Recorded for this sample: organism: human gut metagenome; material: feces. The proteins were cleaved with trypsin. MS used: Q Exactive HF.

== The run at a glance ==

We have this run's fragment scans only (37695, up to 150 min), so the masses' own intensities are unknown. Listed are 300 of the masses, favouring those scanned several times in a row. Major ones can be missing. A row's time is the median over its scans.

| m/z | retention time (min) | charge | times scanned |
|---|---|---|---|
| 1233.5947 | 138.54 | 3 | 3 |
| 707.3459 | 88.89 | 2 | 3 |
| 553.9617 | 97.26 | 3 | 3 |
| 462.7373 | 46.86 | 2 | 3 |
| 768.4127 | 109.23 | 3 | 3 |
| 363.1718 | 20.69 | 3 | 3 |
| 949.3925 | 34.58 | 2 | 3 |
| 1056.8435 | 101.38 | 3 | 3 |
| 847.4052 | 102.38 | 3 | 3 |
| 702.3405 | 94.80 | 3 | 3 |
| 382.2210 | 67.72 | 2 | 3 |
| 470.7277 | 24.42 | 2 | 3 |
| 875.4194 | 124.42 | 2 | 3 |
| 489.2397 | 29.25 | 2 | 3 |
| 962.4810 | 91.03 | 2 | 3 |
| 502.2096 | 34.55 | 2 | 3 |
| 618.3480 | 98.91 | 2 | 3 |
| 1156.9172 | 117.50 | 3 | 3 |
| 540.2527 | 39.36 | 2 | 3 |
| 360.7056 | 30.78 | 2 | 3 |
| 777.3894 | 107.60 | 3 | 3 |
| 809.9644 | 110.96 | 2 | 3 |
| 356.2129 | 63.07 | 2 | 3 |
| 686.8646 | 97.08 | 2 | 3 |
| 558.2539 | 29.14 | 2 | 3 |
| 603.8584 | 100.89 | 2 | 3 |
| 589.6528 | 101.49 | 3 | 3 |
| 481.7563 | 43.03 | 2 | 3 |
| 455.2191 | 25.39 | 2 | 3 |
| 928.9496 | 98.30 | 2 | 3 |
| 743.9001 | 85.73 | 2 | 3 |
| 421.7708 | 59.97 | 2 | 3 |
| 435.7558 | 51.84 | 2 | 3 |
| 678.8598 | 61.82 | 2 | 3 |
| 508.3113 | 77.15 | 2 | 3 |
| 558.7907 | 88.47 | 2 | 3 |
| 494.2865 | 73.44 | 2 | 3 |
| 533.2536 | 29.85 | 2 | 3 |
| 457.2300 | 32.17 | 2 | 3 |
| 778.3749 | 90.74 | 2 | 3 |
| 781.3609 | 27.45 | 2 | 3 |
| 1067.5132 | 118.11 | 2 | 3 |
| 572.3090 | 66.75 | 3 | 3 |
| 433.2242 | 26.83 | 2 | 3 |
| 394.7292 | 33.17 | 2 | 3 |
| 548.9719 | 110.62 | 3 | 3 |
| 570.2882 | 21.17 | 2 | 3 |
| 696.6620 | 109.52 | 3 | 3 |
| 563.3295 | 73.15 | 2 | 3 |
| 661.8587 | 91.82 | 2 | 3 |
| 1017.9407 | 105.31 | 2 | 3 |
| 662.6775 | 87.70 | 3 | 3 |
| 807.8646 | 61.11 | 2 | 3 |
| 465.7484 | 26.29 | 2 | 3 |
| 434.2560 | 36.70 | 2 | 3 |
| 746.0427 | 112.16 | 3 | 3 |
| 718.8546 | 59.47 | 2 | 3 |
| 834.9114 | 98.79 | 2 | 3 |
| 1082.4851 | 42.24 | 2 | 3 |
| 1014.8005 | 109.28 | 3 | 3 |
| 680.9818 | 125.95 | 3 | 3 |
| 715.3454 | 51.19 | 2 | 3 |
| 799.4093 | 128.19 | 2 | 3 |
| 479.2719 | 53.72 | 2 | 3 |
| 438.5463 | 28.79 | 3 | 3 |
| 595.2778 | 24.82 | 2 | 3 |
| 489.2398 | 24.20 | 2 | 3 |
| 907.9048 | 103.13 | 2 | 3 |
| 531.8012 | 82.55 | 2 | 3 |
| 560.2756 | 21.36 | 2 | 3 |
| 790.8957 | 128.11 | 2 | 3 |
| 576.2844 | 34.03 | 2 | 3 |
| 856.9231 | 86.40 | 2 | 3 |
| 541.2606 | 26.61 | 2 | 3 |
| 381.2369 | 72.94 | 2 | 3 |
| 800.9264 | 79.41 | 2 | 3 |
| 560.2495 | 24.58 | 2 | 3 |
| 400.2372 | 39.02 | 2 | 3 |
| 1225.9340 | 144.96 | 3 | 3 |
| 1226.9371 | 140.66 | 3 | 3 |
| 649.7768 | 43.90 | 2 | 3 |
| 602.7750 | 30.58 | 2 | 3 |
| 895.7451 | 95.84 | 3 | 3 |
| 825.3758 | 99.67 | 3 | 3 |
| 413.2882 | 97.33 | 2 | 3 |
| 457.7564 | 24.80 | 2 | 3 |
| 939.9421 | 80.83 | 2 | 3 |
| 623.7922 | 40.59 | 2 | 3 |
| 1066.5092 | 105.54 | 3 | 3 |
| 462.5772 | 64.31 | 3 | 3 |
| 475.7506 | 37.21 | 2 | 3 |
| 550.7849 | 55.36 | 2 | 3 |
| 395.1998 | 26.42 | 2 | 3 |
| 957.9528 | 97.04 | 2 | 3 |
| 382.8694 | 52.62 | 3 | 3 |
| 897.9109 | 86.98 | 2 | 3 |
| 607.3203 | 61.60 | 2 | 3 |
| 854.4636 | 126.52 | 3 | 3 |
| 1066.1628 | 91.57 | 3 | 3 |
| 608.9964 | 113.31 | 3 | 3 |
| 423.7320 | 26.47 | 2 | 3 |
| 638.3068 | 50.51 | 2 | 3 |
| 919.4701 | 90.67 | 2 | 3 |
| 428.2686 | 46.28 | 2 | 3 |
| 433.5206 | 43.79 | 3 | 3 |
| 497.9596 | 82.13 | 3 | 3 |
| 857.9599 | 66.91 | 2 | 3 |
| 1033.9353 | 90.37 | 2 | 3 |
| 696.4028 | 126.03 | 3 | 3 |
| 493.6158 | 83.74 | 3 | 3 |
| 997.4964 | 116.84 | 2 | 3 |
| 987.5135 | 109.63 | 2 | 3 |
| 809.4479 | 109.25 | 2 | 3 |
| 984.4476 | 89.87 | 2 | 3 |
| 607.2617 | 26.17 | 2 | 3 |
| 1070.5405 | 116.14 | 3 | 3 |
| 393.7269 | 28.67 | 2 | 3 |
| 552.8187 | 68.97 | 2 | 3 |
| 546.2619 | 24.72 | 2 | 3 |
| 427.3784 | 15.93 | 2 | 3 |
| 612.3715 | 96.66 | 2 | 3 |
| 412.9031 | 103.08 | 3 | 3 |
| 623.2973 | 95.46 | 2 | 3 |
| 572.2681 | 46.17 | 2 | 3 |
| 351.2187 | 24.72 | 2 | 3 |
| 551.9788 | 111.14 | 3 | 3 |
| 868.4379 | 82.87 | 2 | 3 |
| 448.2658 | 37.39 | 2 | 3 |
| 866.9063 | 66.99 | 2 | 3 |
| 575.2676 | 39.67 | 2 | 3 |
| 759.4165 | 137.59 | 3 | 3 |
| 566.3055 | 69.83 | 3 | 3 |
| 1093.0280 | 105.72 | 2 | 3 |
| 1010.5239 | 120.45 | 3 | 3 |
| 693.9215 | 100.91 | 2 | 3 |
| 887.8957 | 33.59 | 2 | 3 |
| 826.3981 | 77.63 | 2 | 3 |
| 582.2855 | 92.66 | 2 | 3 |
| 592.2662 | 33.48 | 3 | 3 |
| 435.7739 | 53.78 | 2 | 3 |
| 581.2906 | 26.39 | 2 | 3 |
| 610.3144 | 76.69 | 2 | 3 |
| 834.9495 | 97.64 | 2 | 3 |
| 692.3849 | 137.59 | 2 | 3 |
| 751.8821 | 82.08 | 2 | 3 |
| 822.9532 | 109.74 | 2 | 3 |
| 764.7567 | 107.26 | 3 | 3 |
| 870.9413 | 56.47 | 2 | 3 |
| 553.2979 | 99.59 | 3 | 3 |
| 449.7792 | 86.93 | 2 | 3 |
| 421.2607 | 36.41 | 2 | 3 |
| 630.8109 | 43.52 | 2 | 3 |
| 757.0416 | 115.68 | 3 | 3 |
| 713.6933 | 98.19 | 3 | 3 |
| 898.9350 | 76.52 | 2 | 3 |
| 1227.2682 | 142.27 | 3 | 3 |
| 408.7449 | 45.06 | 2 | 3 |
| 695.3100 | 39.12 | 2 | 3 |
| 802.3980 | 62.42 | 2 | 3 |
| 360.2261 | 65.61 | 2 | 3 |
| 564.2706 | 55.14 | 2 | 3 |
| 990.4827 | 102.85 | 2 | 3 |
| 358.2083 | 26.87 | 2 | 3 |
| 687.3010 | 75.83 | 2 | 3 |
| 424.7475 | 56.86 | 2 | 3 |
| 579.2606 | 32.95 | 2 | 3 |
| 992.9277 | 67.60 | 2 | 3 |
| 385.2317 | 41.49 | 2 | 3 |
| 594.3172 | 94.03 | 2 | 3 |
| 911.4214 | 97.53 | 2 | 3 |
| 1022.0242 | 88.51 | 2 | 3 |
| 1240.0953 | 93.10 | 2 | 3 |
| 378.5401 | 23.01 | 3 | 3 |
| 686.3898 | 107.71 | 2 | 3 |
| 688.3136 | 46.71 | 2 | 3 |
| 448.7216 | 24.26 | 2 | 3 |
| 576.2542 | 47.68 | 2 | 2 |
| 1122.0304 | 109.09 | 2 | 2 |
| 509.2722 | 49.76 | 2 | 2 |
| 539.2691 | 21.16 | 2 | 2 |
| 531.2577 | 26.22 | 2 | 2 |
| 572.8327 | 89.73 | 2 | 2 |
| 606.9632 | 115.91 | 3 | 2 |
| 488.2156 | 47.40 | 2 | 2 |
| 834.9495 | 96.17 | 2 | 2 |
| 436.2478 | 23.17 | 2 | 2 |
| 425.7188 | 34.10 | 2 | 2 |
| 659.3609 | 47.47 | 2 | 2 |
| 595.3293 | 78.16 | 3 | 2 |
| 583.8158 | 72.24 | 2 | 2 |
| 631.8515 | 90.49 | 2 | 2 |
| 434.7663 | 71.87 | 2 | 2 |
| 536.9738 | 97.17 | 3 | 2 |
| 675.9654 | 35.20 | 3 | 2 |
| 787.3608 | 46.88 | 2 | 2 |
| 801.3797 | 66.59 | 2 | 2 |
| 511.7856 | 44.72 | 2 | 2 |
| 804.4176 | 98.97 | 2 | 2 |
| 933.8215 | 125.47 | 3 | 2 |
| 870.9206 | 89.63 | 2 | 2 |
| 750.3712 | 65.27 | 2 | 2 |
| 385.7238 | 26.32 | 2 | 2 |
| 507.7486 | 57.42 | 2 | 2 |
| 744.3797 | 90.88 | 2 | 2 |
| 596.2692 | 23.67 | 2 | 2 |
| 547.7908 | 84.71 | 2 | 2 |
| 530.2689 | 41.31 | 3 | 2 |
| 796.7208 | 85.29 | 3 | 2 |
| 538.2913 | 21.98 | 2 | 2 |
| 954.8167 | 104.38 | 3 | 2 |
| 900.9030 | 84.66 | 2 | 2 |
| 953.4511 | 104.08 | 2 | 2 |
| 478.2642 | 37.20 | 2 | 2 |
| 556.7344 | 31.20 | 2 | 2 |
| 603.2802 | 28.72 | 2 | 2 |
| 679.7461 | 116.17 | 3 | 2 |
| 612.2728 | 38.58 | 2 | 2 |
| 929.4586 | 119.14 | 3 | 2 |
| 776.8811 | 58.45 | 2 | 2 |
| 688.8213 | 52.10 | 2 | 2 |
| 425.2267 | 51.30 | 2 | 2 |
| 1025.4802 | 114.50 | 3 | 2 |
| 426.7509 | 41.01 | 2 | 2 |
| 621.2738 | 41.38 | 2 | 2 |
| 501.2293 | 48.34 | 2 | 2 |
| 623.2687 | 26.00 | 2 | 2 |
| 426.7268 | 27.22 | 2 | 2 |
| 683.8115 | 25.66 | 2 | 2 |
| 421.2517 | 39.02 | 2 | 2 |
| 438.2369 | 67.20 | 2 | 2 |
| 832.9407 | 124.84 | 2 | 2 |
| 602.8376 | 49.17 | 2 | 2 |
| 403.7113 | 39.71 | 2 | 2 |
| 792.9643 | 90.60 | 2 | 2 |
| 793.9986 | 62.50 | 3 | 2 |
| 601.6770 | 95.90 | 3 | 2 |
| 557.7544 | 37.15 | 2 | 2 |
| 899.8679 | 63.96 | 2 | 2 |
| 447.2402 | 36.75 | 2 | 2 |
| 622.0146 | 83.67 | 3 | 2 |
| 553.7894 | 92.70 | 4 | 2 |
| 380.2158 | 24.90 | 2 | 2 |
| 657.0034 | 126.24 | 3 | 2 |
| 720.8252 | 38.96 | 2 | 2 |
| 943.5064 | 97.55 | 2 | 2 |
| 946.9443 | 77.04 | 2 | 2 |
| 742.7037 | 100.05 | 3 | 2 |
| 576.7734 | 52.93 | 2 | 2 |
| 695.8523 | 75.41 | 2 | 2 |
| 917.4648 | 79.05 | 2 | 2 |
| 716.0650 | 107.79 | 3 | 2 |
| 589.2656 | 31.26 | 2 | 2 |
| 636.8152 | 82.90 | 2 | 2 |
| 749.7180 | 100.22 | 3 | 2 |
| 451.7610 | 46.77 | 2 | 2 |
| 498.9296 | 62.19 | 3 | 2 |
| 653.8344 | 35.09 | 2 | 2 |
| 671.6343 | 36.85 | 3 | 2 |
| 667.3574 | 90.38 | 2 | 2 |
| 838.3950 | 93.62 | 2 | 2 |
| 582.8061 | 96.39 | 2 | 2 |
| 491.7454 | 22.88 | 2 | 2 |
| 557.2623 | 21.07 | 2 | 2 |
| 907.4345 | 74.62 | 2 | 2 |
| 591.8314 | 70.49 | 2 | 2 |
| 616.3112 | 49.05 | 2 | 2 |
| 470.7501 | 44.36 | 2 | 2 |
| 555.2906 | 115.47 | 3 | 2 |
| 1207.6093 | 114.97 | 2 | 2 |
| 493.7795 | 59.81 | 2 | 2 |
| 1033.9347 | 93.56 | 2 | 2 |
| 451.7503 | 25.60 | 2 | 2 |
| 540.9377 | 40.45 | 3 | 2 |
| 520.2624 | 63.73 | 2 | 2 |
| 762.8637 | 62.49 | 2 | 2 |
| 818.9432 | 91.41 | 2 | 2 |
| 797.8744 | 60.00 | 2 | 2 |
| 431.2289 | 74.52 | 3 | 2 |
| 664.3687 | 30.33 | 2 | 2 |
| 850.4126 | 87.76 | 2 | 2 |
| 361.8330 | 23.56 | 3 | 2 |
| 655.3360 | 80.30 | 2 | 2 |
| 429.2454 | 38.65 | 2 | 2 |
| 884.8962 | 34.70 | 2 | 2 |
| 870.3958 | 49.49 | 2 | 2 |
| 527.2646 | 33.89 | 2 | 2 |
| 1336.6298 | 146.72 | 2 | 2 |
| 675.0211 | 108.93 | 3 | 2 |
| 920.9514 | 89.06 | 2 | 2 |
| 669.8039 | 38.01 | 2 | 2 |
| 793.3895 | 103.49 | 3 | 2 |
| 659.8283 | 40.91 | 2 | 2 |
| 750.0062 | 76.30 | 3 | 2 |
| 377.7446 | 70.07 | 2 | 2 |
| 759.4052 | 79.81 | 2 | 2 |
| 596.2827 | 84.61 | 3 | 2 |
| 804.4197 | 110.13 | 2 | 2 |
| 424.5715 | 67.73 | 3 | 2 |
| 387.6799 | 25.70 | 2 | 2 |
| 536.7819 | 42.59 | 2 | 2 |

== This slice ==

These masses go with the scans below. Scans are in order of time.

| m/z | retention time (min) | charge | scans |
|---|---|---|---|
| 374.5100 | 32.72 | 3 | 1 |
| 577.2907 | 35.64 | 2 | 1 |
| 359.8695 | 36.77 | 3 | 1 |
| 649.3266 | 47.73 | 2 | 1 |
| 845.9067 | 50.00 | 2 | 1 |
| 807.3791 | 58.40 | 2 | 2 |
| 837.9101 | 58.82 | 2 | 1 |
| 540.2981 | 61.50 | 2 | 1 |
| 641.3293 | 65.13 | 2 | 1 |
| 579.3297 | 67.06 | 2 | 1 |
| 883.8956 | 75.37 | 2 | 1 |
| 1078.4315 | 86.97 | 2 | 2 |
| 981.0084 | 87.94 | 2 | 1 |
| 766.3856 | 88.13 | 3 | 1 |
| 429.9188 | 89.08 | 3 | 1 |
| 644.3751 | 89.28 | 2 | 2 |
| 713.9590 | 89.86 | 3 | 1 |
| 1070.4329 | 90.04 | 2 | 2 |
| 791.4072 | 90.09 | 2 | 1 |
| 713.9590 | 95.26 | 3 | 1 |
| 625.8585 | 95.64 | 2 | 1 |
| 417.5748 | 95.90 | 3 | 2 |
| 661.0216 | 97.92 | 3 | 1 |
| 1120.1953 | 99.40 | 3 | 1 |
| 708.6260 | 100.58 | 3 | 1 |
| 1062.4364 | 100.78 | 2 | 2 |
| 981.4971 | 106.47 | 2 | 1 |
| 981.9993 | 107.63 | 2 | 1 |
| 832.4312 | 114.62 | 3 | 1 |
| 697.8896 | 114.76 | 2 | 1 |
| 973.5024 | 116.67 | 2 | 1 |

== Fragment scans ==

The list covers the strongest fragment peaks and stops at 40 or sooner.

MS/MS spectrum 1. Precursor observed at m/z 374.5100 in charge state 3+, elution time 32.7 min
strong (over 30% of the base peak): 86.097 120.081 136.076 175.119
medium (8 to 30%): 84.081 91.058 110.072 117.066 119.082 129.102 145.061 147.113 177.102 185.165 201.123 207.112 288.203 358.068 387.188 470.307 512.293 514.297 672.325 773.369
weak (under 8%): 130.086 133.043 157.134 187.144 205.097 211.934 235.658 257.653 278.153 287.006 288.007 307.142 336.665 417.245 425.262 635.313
Candidate: SGGFTC[Carbamidomethyl]SHLR
Match probability: 0.99
Could also be: none close
Interpreted peaks: 86.097 [immonium L/I], 110.072 [immonium H], 117.066 [a2], 120.081 [immonium F], 133.043 [immonium C(cam)], 145.061 [b2], 175.119 [y1], 177.102 [int. GF-CO], 205.097 [int. GF], 288.203 [y2], 336.665 [y5^2+], 387.188 [y6^2+], 425.262 [y3], 512.293 [y4], 672.325 [y5], 773.369 [y6]

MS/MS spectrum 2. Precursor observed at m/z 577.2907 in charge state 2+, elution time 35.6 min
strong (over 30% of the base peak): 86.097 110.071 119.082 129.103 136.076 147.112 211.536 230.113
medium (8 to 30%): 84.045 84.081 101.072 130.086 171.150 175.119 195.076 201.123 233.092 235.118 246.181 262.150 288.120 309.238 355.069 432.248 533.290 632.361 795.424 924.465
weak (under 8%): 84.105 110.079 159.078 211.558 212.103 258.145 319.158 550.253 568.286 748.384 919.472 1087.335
Candidate: TQEYVTGEVK
Match probability: 0.99
Could also be: none close
Interpreted peaks: 84.045 [immonium E-H2O], 84.081 [immonium K-NH3], 101.072 [immonium Q], 129.103 [y1-H2O], 130.086 [y1-NH3], 136.076 [immonium Y], 147.112 [y1], 212.103 [b2-H2O], 230.113 [b2], 246.181 [y2], 258.145 [y5-H2O^2+], 288.120 [int. TGE], 432.248 [y4], 533.290 [y5], 568.286 [prec-H2O^2+], 632.361 [y6], 795.424 [y7], 924.465 [y8]

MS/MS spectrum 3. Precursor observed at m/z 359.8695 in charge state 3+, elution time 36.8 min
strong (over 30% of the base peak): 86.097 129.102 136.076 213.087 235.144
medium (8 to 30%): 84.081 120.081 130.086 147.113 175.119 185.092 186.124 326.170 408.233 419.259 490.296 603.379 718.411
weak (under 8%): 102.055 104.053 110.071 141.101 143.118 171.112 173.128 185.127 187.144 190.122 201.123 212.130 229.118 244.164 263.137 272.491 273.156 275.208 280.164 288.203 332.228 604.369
Candidate: YVPDLASGKK
Match probability: 0.99
Could also be: none close
Interpreted peaks: 84.081 [immonium K-NH3], 86.097 [immonium L/I], 129.102 [y1-H2O], 130.086 [y1-NH3], 136.076 [immonium Y], 147.113 [y1], 185.092 [int. PD-CO], 185.127 [int. LA], 186.124 [int. GK], 201.123 [int. DL-CO], 213.087 [int. PD], 229.118 [int. DL], 235.144 [a2], 263.137 [b2], 272.491 [y8^3+], 273.156 [int. SGK], 275.208 [y2], 326.170 [int. PDL], 332.228 [y3], 408.233 [y8^2+], 419.259 [y4], 490.296 [y5], 603.379 [y6], 718.411 [y7]

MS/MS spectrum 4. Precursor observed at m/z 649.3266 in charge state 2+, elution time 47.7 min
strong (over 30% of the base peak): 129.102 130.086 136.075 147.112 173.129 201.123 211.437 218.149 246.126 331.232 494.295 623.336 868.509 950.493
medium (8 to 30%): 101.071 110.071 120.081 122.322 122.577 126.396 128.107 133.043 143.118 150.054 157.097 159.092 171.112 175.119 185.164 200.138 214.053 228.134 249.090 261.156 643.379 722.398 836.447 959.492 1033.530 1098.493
Candidate: VTM[Oxidation]NNVEYLAK
Match probability: 0.99
Could also be: none close
Interpreted peaks: 129.102 [y1-H2O], 130.086 [y1-NH3], 136.075 [immonium Y], 147.112 [y1], 173.129 [a2], 200.138 [y2-H2O], 201.123 [b2], 218.149 [y2], 249.090 [int. TM[Oxidation]], 331.232 [y3], 494.295 [y4], 623.336 [y5], 722.398 [y6], 836.447 [y7], 950.493 [y8], 1033.530 [y9-CH4SO]

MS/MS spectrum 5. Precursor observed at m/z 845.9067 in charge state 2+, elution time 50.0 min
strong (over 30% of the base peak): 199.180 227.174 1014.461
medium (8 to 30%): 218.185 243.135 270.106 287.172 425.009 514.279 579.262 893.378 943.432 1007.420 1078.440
Candidate: LLESAVANAENNNGM[Oxidation]K
Match probability: 0.90
Could also be: none close
Interpreted peaks: 199.180 [a2], 227.174 [b2], 243.135 [int. LE], 287.172 [y3-CH4SO], 514.279 [b5], 579.262 [y5], 893.378 [y8], 1007.420 [y9], 1014.461 [y10-CH4SO], 1078.440 [y10]

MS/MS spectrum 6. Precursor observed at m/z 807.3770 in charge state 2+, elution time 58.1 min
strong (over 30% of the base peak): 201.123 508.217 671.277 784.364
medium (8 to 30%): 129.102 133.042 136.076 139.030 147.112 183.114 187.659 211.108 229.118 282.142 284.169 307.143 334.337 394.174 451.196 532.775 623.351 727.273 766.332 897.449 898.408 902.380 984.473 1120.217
Candidate: EVADNTSILYGGSC[Carbamidomethyl]K
Match probability: 0.99
Could also be: none close
Interpreted peaks: 129.102 [y1-H2O], 133.042 [immonium C(cam)], 136.076 [immonium Y], 147.112 [y1], 201.123 [a2], 211.108 [b2-H2O], 229.118 [b2], 282.142 [b3-H2O], 307.143 [y2], 394.174 [y3], 451.196 [y4], 508.217 [y5], 671.277 [y6], 784.364 [y7], 897.449 [y8], 984.473 [y9]

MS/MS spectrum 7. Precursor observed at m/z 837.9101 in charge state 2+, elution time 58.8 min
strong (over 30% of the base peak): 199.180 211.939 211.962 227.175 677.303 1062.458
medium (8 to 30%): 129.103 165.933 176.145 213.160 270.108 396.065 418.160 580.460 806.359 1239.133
Candidate: LLESAVANAENNNGMK
Match probability: 0.90
Could also be: none close
Interpreted peaks: 129.103 [y1-H2O], 199.180 [a2], 227.175 [b2], 677.303 [y6], 806.359 [y7], 1062.458 [y10]

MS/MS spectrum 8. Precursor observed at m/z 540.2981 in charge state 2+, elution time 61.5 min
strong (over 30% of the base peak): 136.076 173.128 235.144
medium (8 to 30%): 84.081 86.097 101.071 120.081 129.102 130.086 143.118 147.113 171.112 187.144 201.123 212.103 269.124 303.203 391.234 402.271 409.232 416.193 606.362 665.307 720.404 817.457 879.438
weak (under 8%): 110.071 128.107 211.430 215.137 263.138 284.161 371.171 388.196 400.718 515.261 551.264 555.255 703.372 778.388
Candidate: VYPNGFVGVK
Match probability: 0.99
Could also be: none close
Interpreted peaks: 84.081 [immonium K-NH3], 120.081 [immonium F], 129.102 [y1-H2O], 130.086 [y1-NH3], 136.076 [immonium Y], 147.113 [y1], 212.103 [int. PN], 235.144 [a2], 263.138 [b2], 269.124 [int. PNG], 303.203 [y3], 400.718 [y8-NH3^2+], 402.271 [y4], 409.232 [y8^2+], 416.193 [int. PNGF], 515.261 [int. PNGFV], 606.362 [y6], 703.372 [y7-NH3], 720.404 [y7], 817.457 [y8]
Likely co-fragmented peptide: TVTINC[Carbamidomethyl]PFK/2 at m/z 540.28, with 201.123 [b2], 391.234 [y3], 551.264 [y4], 665.307 [y5], 778.388 [y6], 879.438 [y7]

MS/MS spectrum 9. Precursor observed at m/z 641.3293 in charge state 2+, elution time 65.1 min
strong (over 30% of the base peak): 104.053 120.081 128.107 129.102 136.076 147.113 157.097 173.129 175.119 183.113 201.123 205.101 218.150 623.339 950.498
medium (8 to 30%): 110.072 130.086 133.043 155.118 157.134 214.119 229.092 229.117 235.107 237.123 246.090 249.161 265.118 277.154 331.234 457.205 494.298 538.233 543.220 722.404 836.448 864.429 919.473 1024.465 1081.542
Compared with scan 4, the neutral mass is about 15.99 Da lighter. Recurring here: that scan's y1, y2, y3, y4, y5, y6, y7 and y8.
Candidate: VTMNNVEYLAK
Match probability: 0.99
Could also be: none close
Interpreted peaks: 104.053 [immonium M], 129.102 [y1-H2O], 130.086 [y1-NH3], 136.076 [immonium Y], 147.113 [y1], 173.129 [a2], 183.113 [b2-H2O], 201.123 [b2], 214.119 [int. NV], 218.150 [y2], 229.092 [int. NN], 229.117 [int. VE], 246.090 [int. MN], 249.161 [int. YL-CO], 277.154 [int. YL], 331.234 [y3], 457.205 [int. NNVE], 494.298 [y4], 543.220 [b5-NH3], 623.339 [y5], 722.404 [y6], 836.448 [y7], 950.498 [y8], 1081.542 [y9]

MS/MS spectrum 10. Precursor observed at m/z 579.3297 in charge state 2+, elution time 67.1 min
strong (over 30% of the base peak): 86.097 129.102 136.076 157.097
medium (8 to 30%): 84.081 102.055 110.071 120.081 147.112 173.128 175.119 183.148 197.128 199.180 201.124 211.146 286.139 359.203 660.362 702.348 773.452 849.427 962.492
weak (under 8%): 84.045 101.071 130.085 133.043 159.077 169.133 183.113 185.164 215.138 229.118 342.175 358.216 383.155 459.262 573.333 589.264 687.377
Candidate: GVEVLSTIPSR
Match probability: 0.95
Could also be: none close
Interpreted peaks: 84.045 [immonium E-H2O], 86.097 [immonium L/I], 102.055 [immonium E], 129.102 [a2], 157.097 [b2], 173.128 [int. LS-CO], 175.119 [y1], 183.113 [int. LS-H2O], 197.128 [int. TI-H2O], 201.124 [int. LS], 215.138 [int. TI], 229.118 [int. VE], 286.139 [b3], 342.175 [y3-NH3], 359.203 [y3], 573.333 [y5], 660.362 [y6], 773.452 [y7]

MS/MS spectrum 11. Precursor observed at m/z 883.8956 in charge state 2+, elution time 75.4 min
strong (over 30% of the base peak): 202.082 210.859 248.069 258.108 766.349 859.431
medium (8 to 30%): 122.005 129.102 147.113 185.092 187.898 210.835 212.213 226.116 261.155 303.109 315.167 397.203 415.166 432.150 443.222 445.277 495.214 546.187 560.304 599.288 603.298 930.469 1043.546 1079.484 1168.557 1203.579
Candidate: SC[Carbamidomethyl]TTNC[Carbamidomethyl]LAPMADALNK
Match probability: 0.99
Could also be: none close
Interpreted peaks: 129.102 [y1-H2O], 147.113 [y1], 248.069 [b2], 258.108 [int. ADA], 261.155 [y2], 415.166 [int. PMAD], 432.150 [b4-H2O], 445.277 [y4], 546.187 [b5-H2O], 560.304 [y5], 599.288 [int. PMADAL], 859.431 [y8], 930.469 [y9], 1043.546 [y10], 1203.579 [y11]

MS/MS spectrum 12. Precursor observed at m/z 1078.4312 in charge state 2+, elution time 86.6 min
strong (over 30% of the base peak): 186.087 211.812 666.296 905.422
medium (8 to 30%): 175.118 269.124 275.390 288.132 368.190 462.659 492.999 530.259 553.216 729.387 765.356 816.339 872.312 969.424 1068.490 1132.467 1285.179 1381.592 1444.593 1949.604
Candidate: ANFEGEC[Carbamidomethyl]SEVGM[Oxidation]YLC[Carbamidomethyl]M[Oxidation]AR
Match probability: 0.60
Could also be: other - 0.40
Interpreted peaks: 175.118 [y1], 186.087 [b2], 553.216 [y4], 666.296 [y5], 969.424 [y8-CH4SO], 1068.490 [y9-CH4SO], 1444.593 [y12-CH4SO]

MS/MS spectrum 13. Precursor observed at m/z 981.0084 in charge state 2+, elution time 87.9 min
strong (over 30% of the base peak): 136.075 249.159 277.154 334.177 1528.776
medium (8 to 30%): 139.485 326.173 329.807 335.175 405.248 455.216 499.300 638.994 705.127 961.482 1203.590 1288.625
Candidate: YIGVPVEEIGYNQPAGVR
Match probability: 0.90
Could also be: none close
Interpreted peaks: 136.075 [immonium Y], 249.159 [a2], 277.154 [b2], 326.173 [int. PVE], 334.177 [b3], 455.216 [int. PVEE], 499.300 [y5], 961.482 [y9], 1203.590 [y11], 1528.776 [y14]

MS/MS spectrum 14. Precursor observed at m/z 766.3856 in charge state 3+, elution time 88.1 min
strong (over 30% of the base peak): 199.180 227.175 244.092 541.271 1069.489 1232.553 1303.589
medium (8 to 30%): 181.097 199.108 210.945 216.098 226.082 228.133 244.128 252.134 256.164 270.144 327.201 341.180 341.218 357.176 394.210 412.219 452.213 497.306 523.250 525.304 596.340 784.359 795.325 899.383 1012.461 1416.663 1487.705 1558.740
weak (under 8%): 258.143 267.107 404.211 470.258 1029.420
Candidate: IINEPTAAALAYGLDNEHEQK
Match probability: 0.99
Could also be: none close
Interpreted peaks: 181.097 [int. PT-H2O], 199.108 [int. PT], 199.180 [a2], 216.098 [int. NE-CO], 226.082 [int. NE-H2O], 227.175 [b2], 228.133 [int. IN], 244.092 [int. NE], 244.128 [int. TAA], 252.134 [int. PTA-H2O], 256.164 [int. AAL], 258.143 [y2-NH3], 267.107 [int. EH], 270.144 [int. PTA], 327.201 [int. AAAL], 341.180 [int. PTAA], 341.218 [b3], 357.176 [int. INE], 404.211 [y3], 412.219 [int. PTAAA], 470.258 [b4], 525.304 [int. PTAAAL], 541.271 [y4], 784.359 [y6], 899.383 [y7], 1012.461 [y8], 1069.489 [y9], 1232.553 [y10], 1303.589 [y11], 1416.663 [y12], 1487.705 [y13], 1558.740 [y14]

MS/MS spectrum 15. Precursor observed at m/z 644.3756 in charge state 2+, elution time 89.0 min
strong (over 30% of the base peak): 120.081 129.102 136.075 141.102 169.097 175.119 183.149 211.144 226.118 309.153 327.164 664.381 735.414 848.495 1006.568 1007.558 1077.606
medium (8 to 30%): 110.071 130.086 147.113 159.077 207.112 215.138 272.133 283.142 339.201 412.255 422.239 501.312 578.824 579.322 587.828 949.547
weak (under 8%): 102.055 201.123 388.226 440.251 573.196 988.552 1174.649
Candidate: LPAGTIAYLVNR
Match probability: 0.99
Could also be: none close
Interpreted peaks: 136.075 [immonium Y], 141.102 [int. PA-CO], 159.077 [int. GT], 169.097 [int. PA], 175.119 [y1], 183.149 [a2], 211.144 [b2], 215.138 [int. TI], 226.118 [int. PAG], 272.133 [y2-NH3], 327.164 [int. PAGT], 339.201 [b4], 388.226 [y3], 412.255 [a5], 422.239 [b5-H2O], 440.251 [b5], 501.312 [y4], 578.824 [y11-H2O^2+], 579.322 [y11-NH3^2+], 587.828 [y11^2+], 664.381 [y5], 735.414 [y6], 848.495 [y7], 949.547 [y8], 988.552 [y9-H2O], 1006.568 [y9], 1077.606 [y10], 1174.649 [y11]

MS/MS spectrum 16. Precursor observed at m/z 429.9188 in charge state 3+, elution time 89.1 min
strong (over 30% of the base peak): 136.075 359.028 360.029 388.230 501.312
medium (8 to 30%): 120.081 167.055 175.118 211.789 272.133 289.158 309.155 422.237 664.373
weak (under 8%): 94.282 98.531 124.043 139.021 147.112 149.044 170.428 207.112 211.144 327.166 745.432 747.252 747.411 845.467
The same neutral mass as scan 15, in a different charge state and at about the same time. Recurring here: scan 15's b2, y1, y3, y4 and y5.
Candidate: LPAGTIAYLVNR
Match probability: 0.99
Could also be: none close
Interpreted peaks: 136.075 [immonium Y], 175.118 [y1], 211.144 [b2], 272.133 [y2-NH3], 289.158 [y2], 327.166 [int. PAGT], 388.230 [y3], 422.237 [b5-H2O], 501.312 [y4], 664.373 [y5]

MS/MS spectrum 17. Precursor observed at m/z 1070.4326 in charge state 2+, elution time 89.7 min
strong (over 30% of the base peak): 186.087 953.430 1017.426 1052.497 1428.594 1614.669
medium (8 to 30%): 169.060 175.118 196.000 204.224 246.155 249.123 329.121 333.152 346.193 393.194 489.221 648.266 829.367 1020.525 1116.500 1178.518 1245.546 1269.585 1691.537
Candidate: ANFEGEC[Carbamidomethyl]SEVGMYLC[Carbamidomethyl]M[Oxidation]AR
Match probability: 0.95
Could also be: none close
Interpreted peaks: 169.060 [b2-NH3], 175.118 [y1], 186.087 [b2], 246.155 [y2], 333.152 [b3], 393.194 [y3], 489.221 [y4-CH4SO], 648.266 [b6], 829.367 [y6], 953.430 [y8-CH4SO], 1017.426 [y8], 1052.497 [y9-CH4SO], 1116.500 [y9], 1245.546 [y10], 1428.594 [y12-CH4SO], 1614.669 [y14-CH4SO]

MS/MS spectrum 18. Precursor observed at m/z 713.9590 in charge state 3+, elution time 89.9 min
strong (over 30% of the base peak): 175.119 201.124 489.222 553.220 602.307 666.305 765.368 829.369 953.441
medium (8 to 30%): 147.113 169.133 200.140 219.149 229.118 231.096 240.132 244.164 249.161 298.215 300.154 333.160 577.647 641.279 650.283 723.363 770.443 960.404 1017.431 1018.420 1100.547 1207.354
Same neutral mass as scan 17, in a different charge state and at about the same time. Shared peaks include that scan's y1, y6 and y8.
Candidate: ANFEGEC[Carbamidomethyl]SEVGMYLC[Carbamidomethyl]M[Oxidation]AR
Match probability: 0.90
Could also be: none close
Interpreted peaks: 175.119 [y1], 489.222 [y4-CH4SO], 553.220 [y4], 602.307 [y5-CH4SO], 666.305 [y5], 765.368 [y6-CH4SO], 829.369 [y6], 960.404 [y7], 1017.431 [y8]

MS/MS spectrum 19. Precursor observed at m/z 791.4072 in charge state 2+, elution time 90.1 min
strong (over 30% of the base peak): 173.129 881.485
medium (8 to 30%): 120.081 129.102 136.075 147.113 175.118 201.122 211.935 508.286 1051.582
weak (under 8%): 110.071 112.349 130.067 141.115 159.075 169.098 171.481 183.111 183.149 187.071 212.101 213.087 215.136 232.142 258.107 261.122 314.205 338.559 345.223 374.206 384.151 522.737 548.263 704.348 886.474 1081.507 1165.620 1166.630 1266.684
Candidate: GEQTNGIPYIYLGR selected as M+1
Match probability: 0.99
Could also be: none close
Interpreted peaks: 136.075 [immonium Y], 159.075 [a2], 175.118 [y1], 187.071 [b2], 232.142 [y2], 258.107 [int. EQ], 261.122 [int. PY], 345.223 [y3], 374.206 [int. IPY], 508.286 [y4], 881.485 [y7], 1051.582 [y9], 1165.620 [y10], 1166.630 [y10 isotope], 1266.684 [y11]

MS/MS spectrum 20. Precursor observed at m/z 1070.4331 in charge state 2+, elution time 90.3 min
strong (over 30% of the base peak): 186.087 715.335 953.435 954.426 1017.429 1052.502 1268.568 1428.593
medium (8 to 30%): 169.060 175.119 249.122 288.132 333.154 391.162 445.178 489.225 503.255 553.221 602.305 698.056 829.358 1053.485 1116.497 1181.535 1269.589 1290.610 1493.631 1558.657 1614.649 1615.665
The same precursor as scan 17. Recurring here: that scan's b2, b3, y1, y6, y8 and y9.
Candidate: ANFEGEC[Carbamidomethyl]SEVGMYLC[Carbamidomethyl]M[Oxidation]AR
Match probability: 0.90
Could also be: none close
Interpreted peaks: 169.060 [b2-NH3], 175.119 [y1], 186.087 [b2], 333.154 [b3], 391.162 [int. NFE], 489.225 [y4-CH4SO], 553.221 [y4], 602.305 [y5-CH4SO], 829.358 [y6], 953.435 [y8-CH4SO], 1017.429 [y8], 1052.502 [y9-CH4SO], 1116.497 [y9], 1181.535 [y10-CH4SO], 1268.568 [y11-CH4SO]

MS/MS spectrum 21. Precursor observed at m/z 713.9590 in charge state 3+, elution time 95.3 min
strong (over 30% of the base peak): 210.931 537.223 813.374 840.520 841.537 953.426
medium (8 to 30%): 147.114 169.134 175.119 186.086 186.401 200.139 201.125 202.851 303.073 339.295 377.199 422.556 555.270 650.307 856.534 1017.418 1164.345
Same neutral mass as scan 20, at another charge, but 5 min later. A modification may sit on another residue here, which would move the fragments between the two sites. The peaks in common include that scan's b2, y1 and y8.
Candidate: ANFEGEC[Carbamidomethyl]SEVGM[Oxidation]YLC[Carbamidomethyl]MAR
Match probability: 0.90
Could also be: none close
Interpreted peaks: 175.119 [y1], 186.086 [b2], 377.199 [y3], 537.223 [y4], 650.307 [y5], 813.374 [y6], 953.426 [y8-CH4SO], 1017.418 [y8]

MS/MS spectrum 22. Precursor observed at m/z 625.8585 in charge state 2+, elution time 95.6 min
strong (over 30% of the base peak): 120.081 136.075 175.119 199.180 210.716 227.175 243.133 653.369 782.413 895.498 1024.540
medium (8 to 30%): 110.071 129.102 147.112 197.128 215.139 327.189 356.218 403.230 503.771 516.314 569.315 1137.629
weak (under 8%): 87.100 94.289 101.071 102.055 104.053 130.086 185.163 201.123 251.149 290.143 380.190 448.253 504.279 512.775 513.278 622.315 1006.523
Candidate: ILEIEHLLDR
Match probability: 0.99
Could also be: none close
Interpreted peaks: 102.055 [immonium E], 110.071 [immonium H], 175.119 [y1], 199.180 [a2], 215.139 [int. LE-CO], 227.175 [b2], 243.133 [int. LE], 251.149 [int. HL], 290.143 [y2], 327.189 [y5^2+], 356.218 [b3], 380.190 [int. IEH], 403.230 [y3], 448.253 [y7^2+], 503.771 [y8-H2O^2+], 512.775 [y8^2+], 513.278 [y8^2+ isotope], 516.314 [y4], 569.315 [y9^2+], 653.369 [y5], 782.413 [y6], 895.498 [y7], 1006.523 [y8-H2O], 1024.540 [y8], 1137.629 [y9]

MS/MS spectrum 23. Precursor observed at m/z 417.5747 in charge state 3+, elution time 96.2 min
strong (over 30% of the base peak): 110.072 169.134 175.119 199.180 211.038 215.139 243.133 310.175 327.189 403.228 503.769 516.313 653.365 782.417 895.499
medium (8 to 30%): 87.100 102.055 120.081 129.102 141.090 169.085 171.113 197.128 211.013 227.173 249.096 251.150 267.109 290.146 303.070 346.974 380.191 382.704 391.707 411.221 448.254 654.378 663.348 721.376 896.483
Same neutral mass as scan 22, in a different charge state. Shared peaks include that scan's y2, y3, y4, y5, y5^2+, y6, y7 and y7^2+.
Candidate: ILEIEHLLDR
Match probability: 0.99
Could also be: none close
Interpreted peaks: 102.055 [immonium E], 110.072 [immonium H], 175.119 [y1], 199.180 [a2], 215.139 [int. LE-CO], 227.173 [b2], 243.133 [int. LE], 249.096 [int. EH-H2O], 251.150 [int. HL], 267.109 [int. EH], 290.146 [y2], 327.189 [y5^2+], 380.191 [int. IEH], 382.704 [y6-H2O^2+], 391.707 [y6^2+], 403.228 [y3], 448.254 [y7^2+], 503.769 [y8-H2O^2+], 516.313 [y4], 653.365 [y5], 782.417 [y6], 895.499 [y7]

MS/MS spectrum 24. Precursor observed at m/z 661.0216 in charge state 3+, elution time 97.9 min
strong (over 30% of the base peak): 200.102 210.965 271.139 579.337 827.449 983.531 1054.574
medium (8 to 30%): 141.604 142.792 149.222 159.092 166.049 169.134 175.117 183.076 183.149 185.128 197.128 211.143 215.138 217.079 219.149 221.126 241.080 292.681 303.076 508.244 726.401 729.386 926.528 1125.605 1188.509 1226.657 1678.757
Candidate: AQAIEELTAAGVTFPVHAR
Match probability: 0.99
Could also be: none close
Interpreted peaks: 169.134 [int. PV-CO], 175.117 [y1], 183.076 [b2-NH3], 185.128 [int. AI], 197.128 [int. PV], 200.102 [b2], 215.138 [int. LT], 271.139 [b3], 579.337 [y5], 726.401 [y6], 827.449 [y7], 983.531 [y9], 1054.574 [y10], 1125.605 [y11], 1226.657 [y12]

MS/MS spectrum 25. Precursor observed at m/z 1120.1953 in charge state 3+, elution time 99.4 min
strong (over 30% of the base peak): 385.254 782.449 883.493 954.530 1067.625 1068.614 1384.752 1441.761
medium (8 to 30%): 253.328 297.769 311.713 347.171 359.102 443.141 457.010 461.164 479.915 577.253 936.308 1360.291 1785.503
Candidate: NIC[Carbamidomethyl]SEYGEYNIQC[Carbamidomethyl]NGIGPGYIATPQTAPLR selected as M+2
Match probability: 0.40
Could also be: NIC[Carbamidomethyl]SEYGEYNIQC[Carbamidomethyl]NGLGPGYIATPQTAPLR selected as M+2 - 0.20; other - 0.40
Mass alone cannot separate the I and L versions.
Interpreted peaks under the best match: 385.254 [y3], 782.449 [y7], 883.493 [y8], 954.530 [y9], 1067.625 [y10], 1384.752 [y13], 1441.761 [y14]

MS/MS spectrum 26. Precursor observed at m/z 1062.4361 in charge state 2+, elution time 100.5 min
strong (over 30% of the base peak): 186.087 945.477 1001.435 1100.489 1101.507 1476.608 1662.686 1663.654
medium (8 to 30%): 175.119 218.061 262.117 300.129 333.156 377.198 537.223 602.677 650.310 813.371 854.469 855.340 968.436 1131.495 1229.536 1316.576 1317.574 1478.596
Against scan 17, the neutral mass is about 15.99 Da lighter. Recurring here: that scan's b2, b3 and y1. Moved by the same mass: scan 17's y3 to 377.198, y6 to 813.371, y8 to 1001.435, y9 to 1100.489, y10 to 1229.536.
Candidate: ANFEGEC[Carbamidomethyl]SEVGMYLC[Carbamidomethyl]MAR
Match probability: 0.99
Could also be: none close
Interpreted peaks: 175.119 [y1], 186.087 [b2], 262.117 [int. NF], 333.156 [b3], 377.198 [y3], 537.223 [y4], 650.310 [y5], 813.371 [y6], 1001.435 [y8], 1100.489 [y9], 1229.536 [y10], 1316.576 [y11], 1317.574 [y11 isotope], 1476.608 [y12], 1662.686 [y14]

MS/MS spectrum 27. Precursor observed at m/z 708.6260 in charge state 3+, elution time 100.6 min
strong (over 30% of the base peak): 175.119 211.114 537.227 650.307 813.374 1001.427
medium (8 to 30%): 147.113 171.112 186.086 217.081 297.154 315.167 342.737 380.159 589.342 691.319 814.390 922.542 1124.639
The same neutral mass as scan 26, at another charge and at about the same time. Recurring here: scan 26's b2, y1, y4, y5, y6 and y8.
Candidate: ANFEGEC[Carbamidomethyl]SEVGMYLC[Carbamidomethyl]MAR
Match probability: 0.90
Could also be: none close
Interpreted peaks: 175.119 [y1], 186.086 [b2], 217.081 [int. SE], 537.227 [y4], 650.307 [y5], 813.374 [y6], 1001.427 [y8]

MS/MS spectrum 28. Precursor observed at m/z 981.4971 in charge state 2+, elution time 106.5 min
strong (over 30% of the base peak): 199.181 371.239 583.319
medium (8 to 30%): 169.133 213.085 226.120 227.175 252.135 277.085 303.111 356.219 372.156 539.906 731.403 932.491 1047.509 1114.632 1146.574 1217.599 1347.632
Candidate: IIELM[Oxidation]EAVDSYVPDPVR
Match probability: 0.99
Could also be: none close
Interpreted peaks: 199.181 [a2], 213.085 [int. PD], 227.175 [b2], 277.085 [int. M[Oxidation]E], 356.219 [b3], 371.239 [y3], 583.319 [y5], 932.491 [y8], 1047.509 [y9], 1146.574 [y10], 1217.599 [y11]

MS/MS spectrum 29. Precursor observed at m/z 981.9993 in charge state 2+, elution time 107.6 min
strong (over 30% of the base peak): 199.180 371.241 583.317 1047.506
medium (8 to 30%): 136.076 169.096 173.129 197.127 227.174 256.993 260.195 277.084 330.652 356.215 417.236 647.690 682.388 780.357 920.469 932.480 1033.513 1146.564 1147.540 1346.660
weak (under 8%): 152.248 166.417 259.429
Candidate: IIELM[Oxidation]EAVDSYVPDPVR selected as M+1
Match probability: 0.99
Could also be: none close
Interpreted peaks: 136.076 [immonium Y], 197.127 [int. VP], 199.180 [a2], 227.174 [b2], 277.084 [int. M[Oxidation]E], 356.215 [b3], 371.241 [y3], 583.317 [y5], 682.388 [y6], 932.480 [y8], 1047.506 [y9], 1146.564 [y10], 1346.660 [y12]

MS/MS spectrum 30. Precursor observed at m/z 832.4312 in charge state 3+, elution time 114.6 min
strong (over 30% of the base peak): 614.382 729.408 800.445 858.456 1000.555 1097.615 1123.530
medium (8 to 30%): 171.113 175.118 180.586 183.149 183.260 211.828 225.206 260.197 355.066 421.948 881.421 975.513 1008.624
Candidate: EGILEAHMLEIC[Carbamidomethyl]PSIADGPISIK selected as M+2
Match probability: 0.90
Could also be: none close
Interpreted peaks: 171.113 [int. GI], 260.197 [y2], 614.382 [y6], 729.408 [y7], 800.445 [y8], 881.421 [b8], 1000.555 [y10], 1097.615 [y11], 1123.530 [b10]

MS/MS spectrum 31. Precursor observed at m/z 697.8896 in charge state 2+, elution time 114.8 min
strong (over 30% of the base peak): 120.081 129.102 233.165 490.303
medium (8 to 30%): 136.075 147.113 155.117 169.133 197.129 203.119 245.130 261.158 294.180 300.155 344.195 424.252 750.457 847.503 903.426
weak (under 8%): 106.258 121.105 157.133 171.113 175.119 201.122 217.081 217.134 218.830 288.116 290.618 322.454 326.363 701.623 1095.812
Candidate: LFTDAPFIPVFK
Match probability: 0.99
Could also be: none close
Interpreted peaks: 120.081 [immonium F], 129.102 [y1-H2O], 147.113 [y1], 169.133 [int. PV-CO], 197.129 [int. PV], 217.081 [int. TD], 217.134 [int. PF-CO], 233.165 [a2], 245.130 [int. PF], 261.158 [b2], 288.116 [int. TDA], 294.180 [y2], 344.195 [b3-H2O], 424.252 [y7^2+], 490.303 [y4], 750.457 [y6], 847.503 [y7]

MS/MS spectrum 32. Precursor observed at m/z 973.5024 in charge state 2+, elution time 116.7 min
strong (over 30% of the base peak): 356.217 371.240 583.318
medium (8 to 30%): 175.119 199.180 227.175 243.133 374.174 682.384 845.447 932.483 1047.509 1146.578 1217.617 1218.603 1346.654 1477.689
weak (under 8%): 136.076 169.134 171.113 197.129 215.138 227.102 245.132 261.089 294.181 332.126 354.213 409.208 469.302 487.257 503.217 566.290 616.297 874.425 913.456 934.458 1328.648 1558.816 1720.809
Relative to scan 28, this peptide measures about 15.99 Da lighter. Shared peaks include that scan's b2, b3, y3, y5, y8, y9, y10 and y11.
Candidate: IIELMEAVDSYVPDPVR
Match probability: 0.99
Could also be: none close
Interpreted peaks: 136.076 [immonium Y], 169.134 [int. VP-CO], 171.113 [int. AV], 175.119 [y1], 197.129 [int. VP], 199.180 [a2], 215.138 [int. IE-CO], 227.175 [b2], 243.133 [int. IE], 245.132 [int. LM], 261.089 [int. ME], 332.126 [int. MEA], 354.213 [y3-NH3], 356.217 [b3], 371.240 [y3], 374.174 [int. ELM], 409.208 [int. VPDP], 469.302 [b4], 487.257 [int. IELM], 503.217 [int. ELME], 566.290 [y5-NH3], 583.318 [y5], 682.384 [y6], 845.447 [y7], 932.483 [y8], 1047.509 [y9], 1146.578 [y10], 1217.617 [y11], 1328.648 [y12-H2O], 1346.654 [y12], 1477.689 [y13]

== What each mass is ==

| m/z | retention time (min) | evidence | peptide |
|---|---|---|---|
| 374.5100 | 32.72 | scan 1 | SGGFTC[Carbamidomethyl]SHLR |
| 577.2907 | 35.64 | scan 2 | TQEYVTGEVK |
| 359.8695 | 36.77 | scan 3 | YVPDLASGKK |
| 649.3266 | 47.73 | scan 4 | VTM[Oxidation]NNVEYLAK |
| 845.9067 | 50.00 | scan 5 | LLESAVANAENNNGM[Oxidation]K |
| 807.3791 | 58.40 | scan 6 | EVADNTSILYGGSC[Carbamidomethyl]K |
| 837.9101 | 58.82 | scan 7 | LLESAVANAENNNGMK |
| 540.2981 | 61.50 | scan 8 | VYPNGFVGVK |
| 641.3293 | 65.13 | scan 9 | VTMNNVEYLAK |
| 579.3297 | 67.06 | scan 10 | GVEVLSTIPSR |
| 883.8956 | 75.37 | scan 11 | SC[Carbamidomethyl]TTNC[Carbamidomethyl]LAPMADALNK |
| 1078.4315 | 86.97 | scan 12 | ANFEGEC[Carbamidomethyl]SEVGM[Oxidation]YLC[Carbamidomethyl]M[Oxidation]AR (uncertain) |
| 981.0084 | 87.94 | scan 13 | YIGVPVEEIGYNQPAGVR |
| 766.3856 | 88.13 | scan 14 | IINEPTAAALAYGLDNEHEQK |
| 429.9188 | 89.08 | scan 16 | LPAGTIAYLVNR |
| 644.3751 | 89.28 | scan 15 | LPAGTIAYLVNR |
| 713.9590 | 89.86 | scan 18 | ANFEGEC[Carbamidomethyl]SEVGMYLC[Carbamidomethyl]M[Oxidation]AR |
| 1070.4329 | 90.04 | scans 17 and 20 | ANFEGEC[Carbamidomethyl]SEVGMYLC[Carbamidomethyl]M[Oxidation]AR |
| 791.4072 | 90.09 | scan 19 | GEQTNGIPYIYLGR selected as M+1 |
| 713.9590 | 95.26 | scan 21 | ANFEGEC[Carbamidomethyl]SEVGM[Oxidation]YLC[Carbamidomethyl]MAR |
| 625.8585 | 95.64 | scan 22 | ILEIEHLLDR |
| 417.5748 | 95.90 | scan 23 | ILEIEHLLDR |
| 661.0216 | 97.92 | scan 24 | AQAIEELTAAGVTFPVHAR |
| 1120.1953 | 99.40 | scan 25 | NIC[Carbamidomethyl]SEYGEYNIQC[Carbamidomethyl]NGIGPGYIATPQTAPLR selected as M+2 (only a guess) |
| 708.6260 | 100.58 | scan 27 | ANFEGEC[Carbamidomethyl]SEVGMYLC[Carbamidomethyl]MAR |
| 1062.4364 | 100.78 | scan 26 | ANFEGEC[Carbamidomethyl]SEVGMYLC[Carbamidomethyl]MAR |
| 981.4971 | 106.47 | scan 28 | IIELM[Oxidation]EAVDSYVPDPVR |
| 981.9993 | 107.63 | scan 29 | IIELM[Oxidation]EAVDSYVPDPVR selected as M+1 |
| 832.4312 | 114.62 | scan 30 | EGILEAHMLEIC[Carbamidomethyl]PSIADGPISIK selected as M+2 |
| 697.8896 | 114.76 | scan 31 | LFTDAPFIPVFK |
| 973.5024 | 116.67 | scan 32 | IIELMEAVDSYVPDPVR |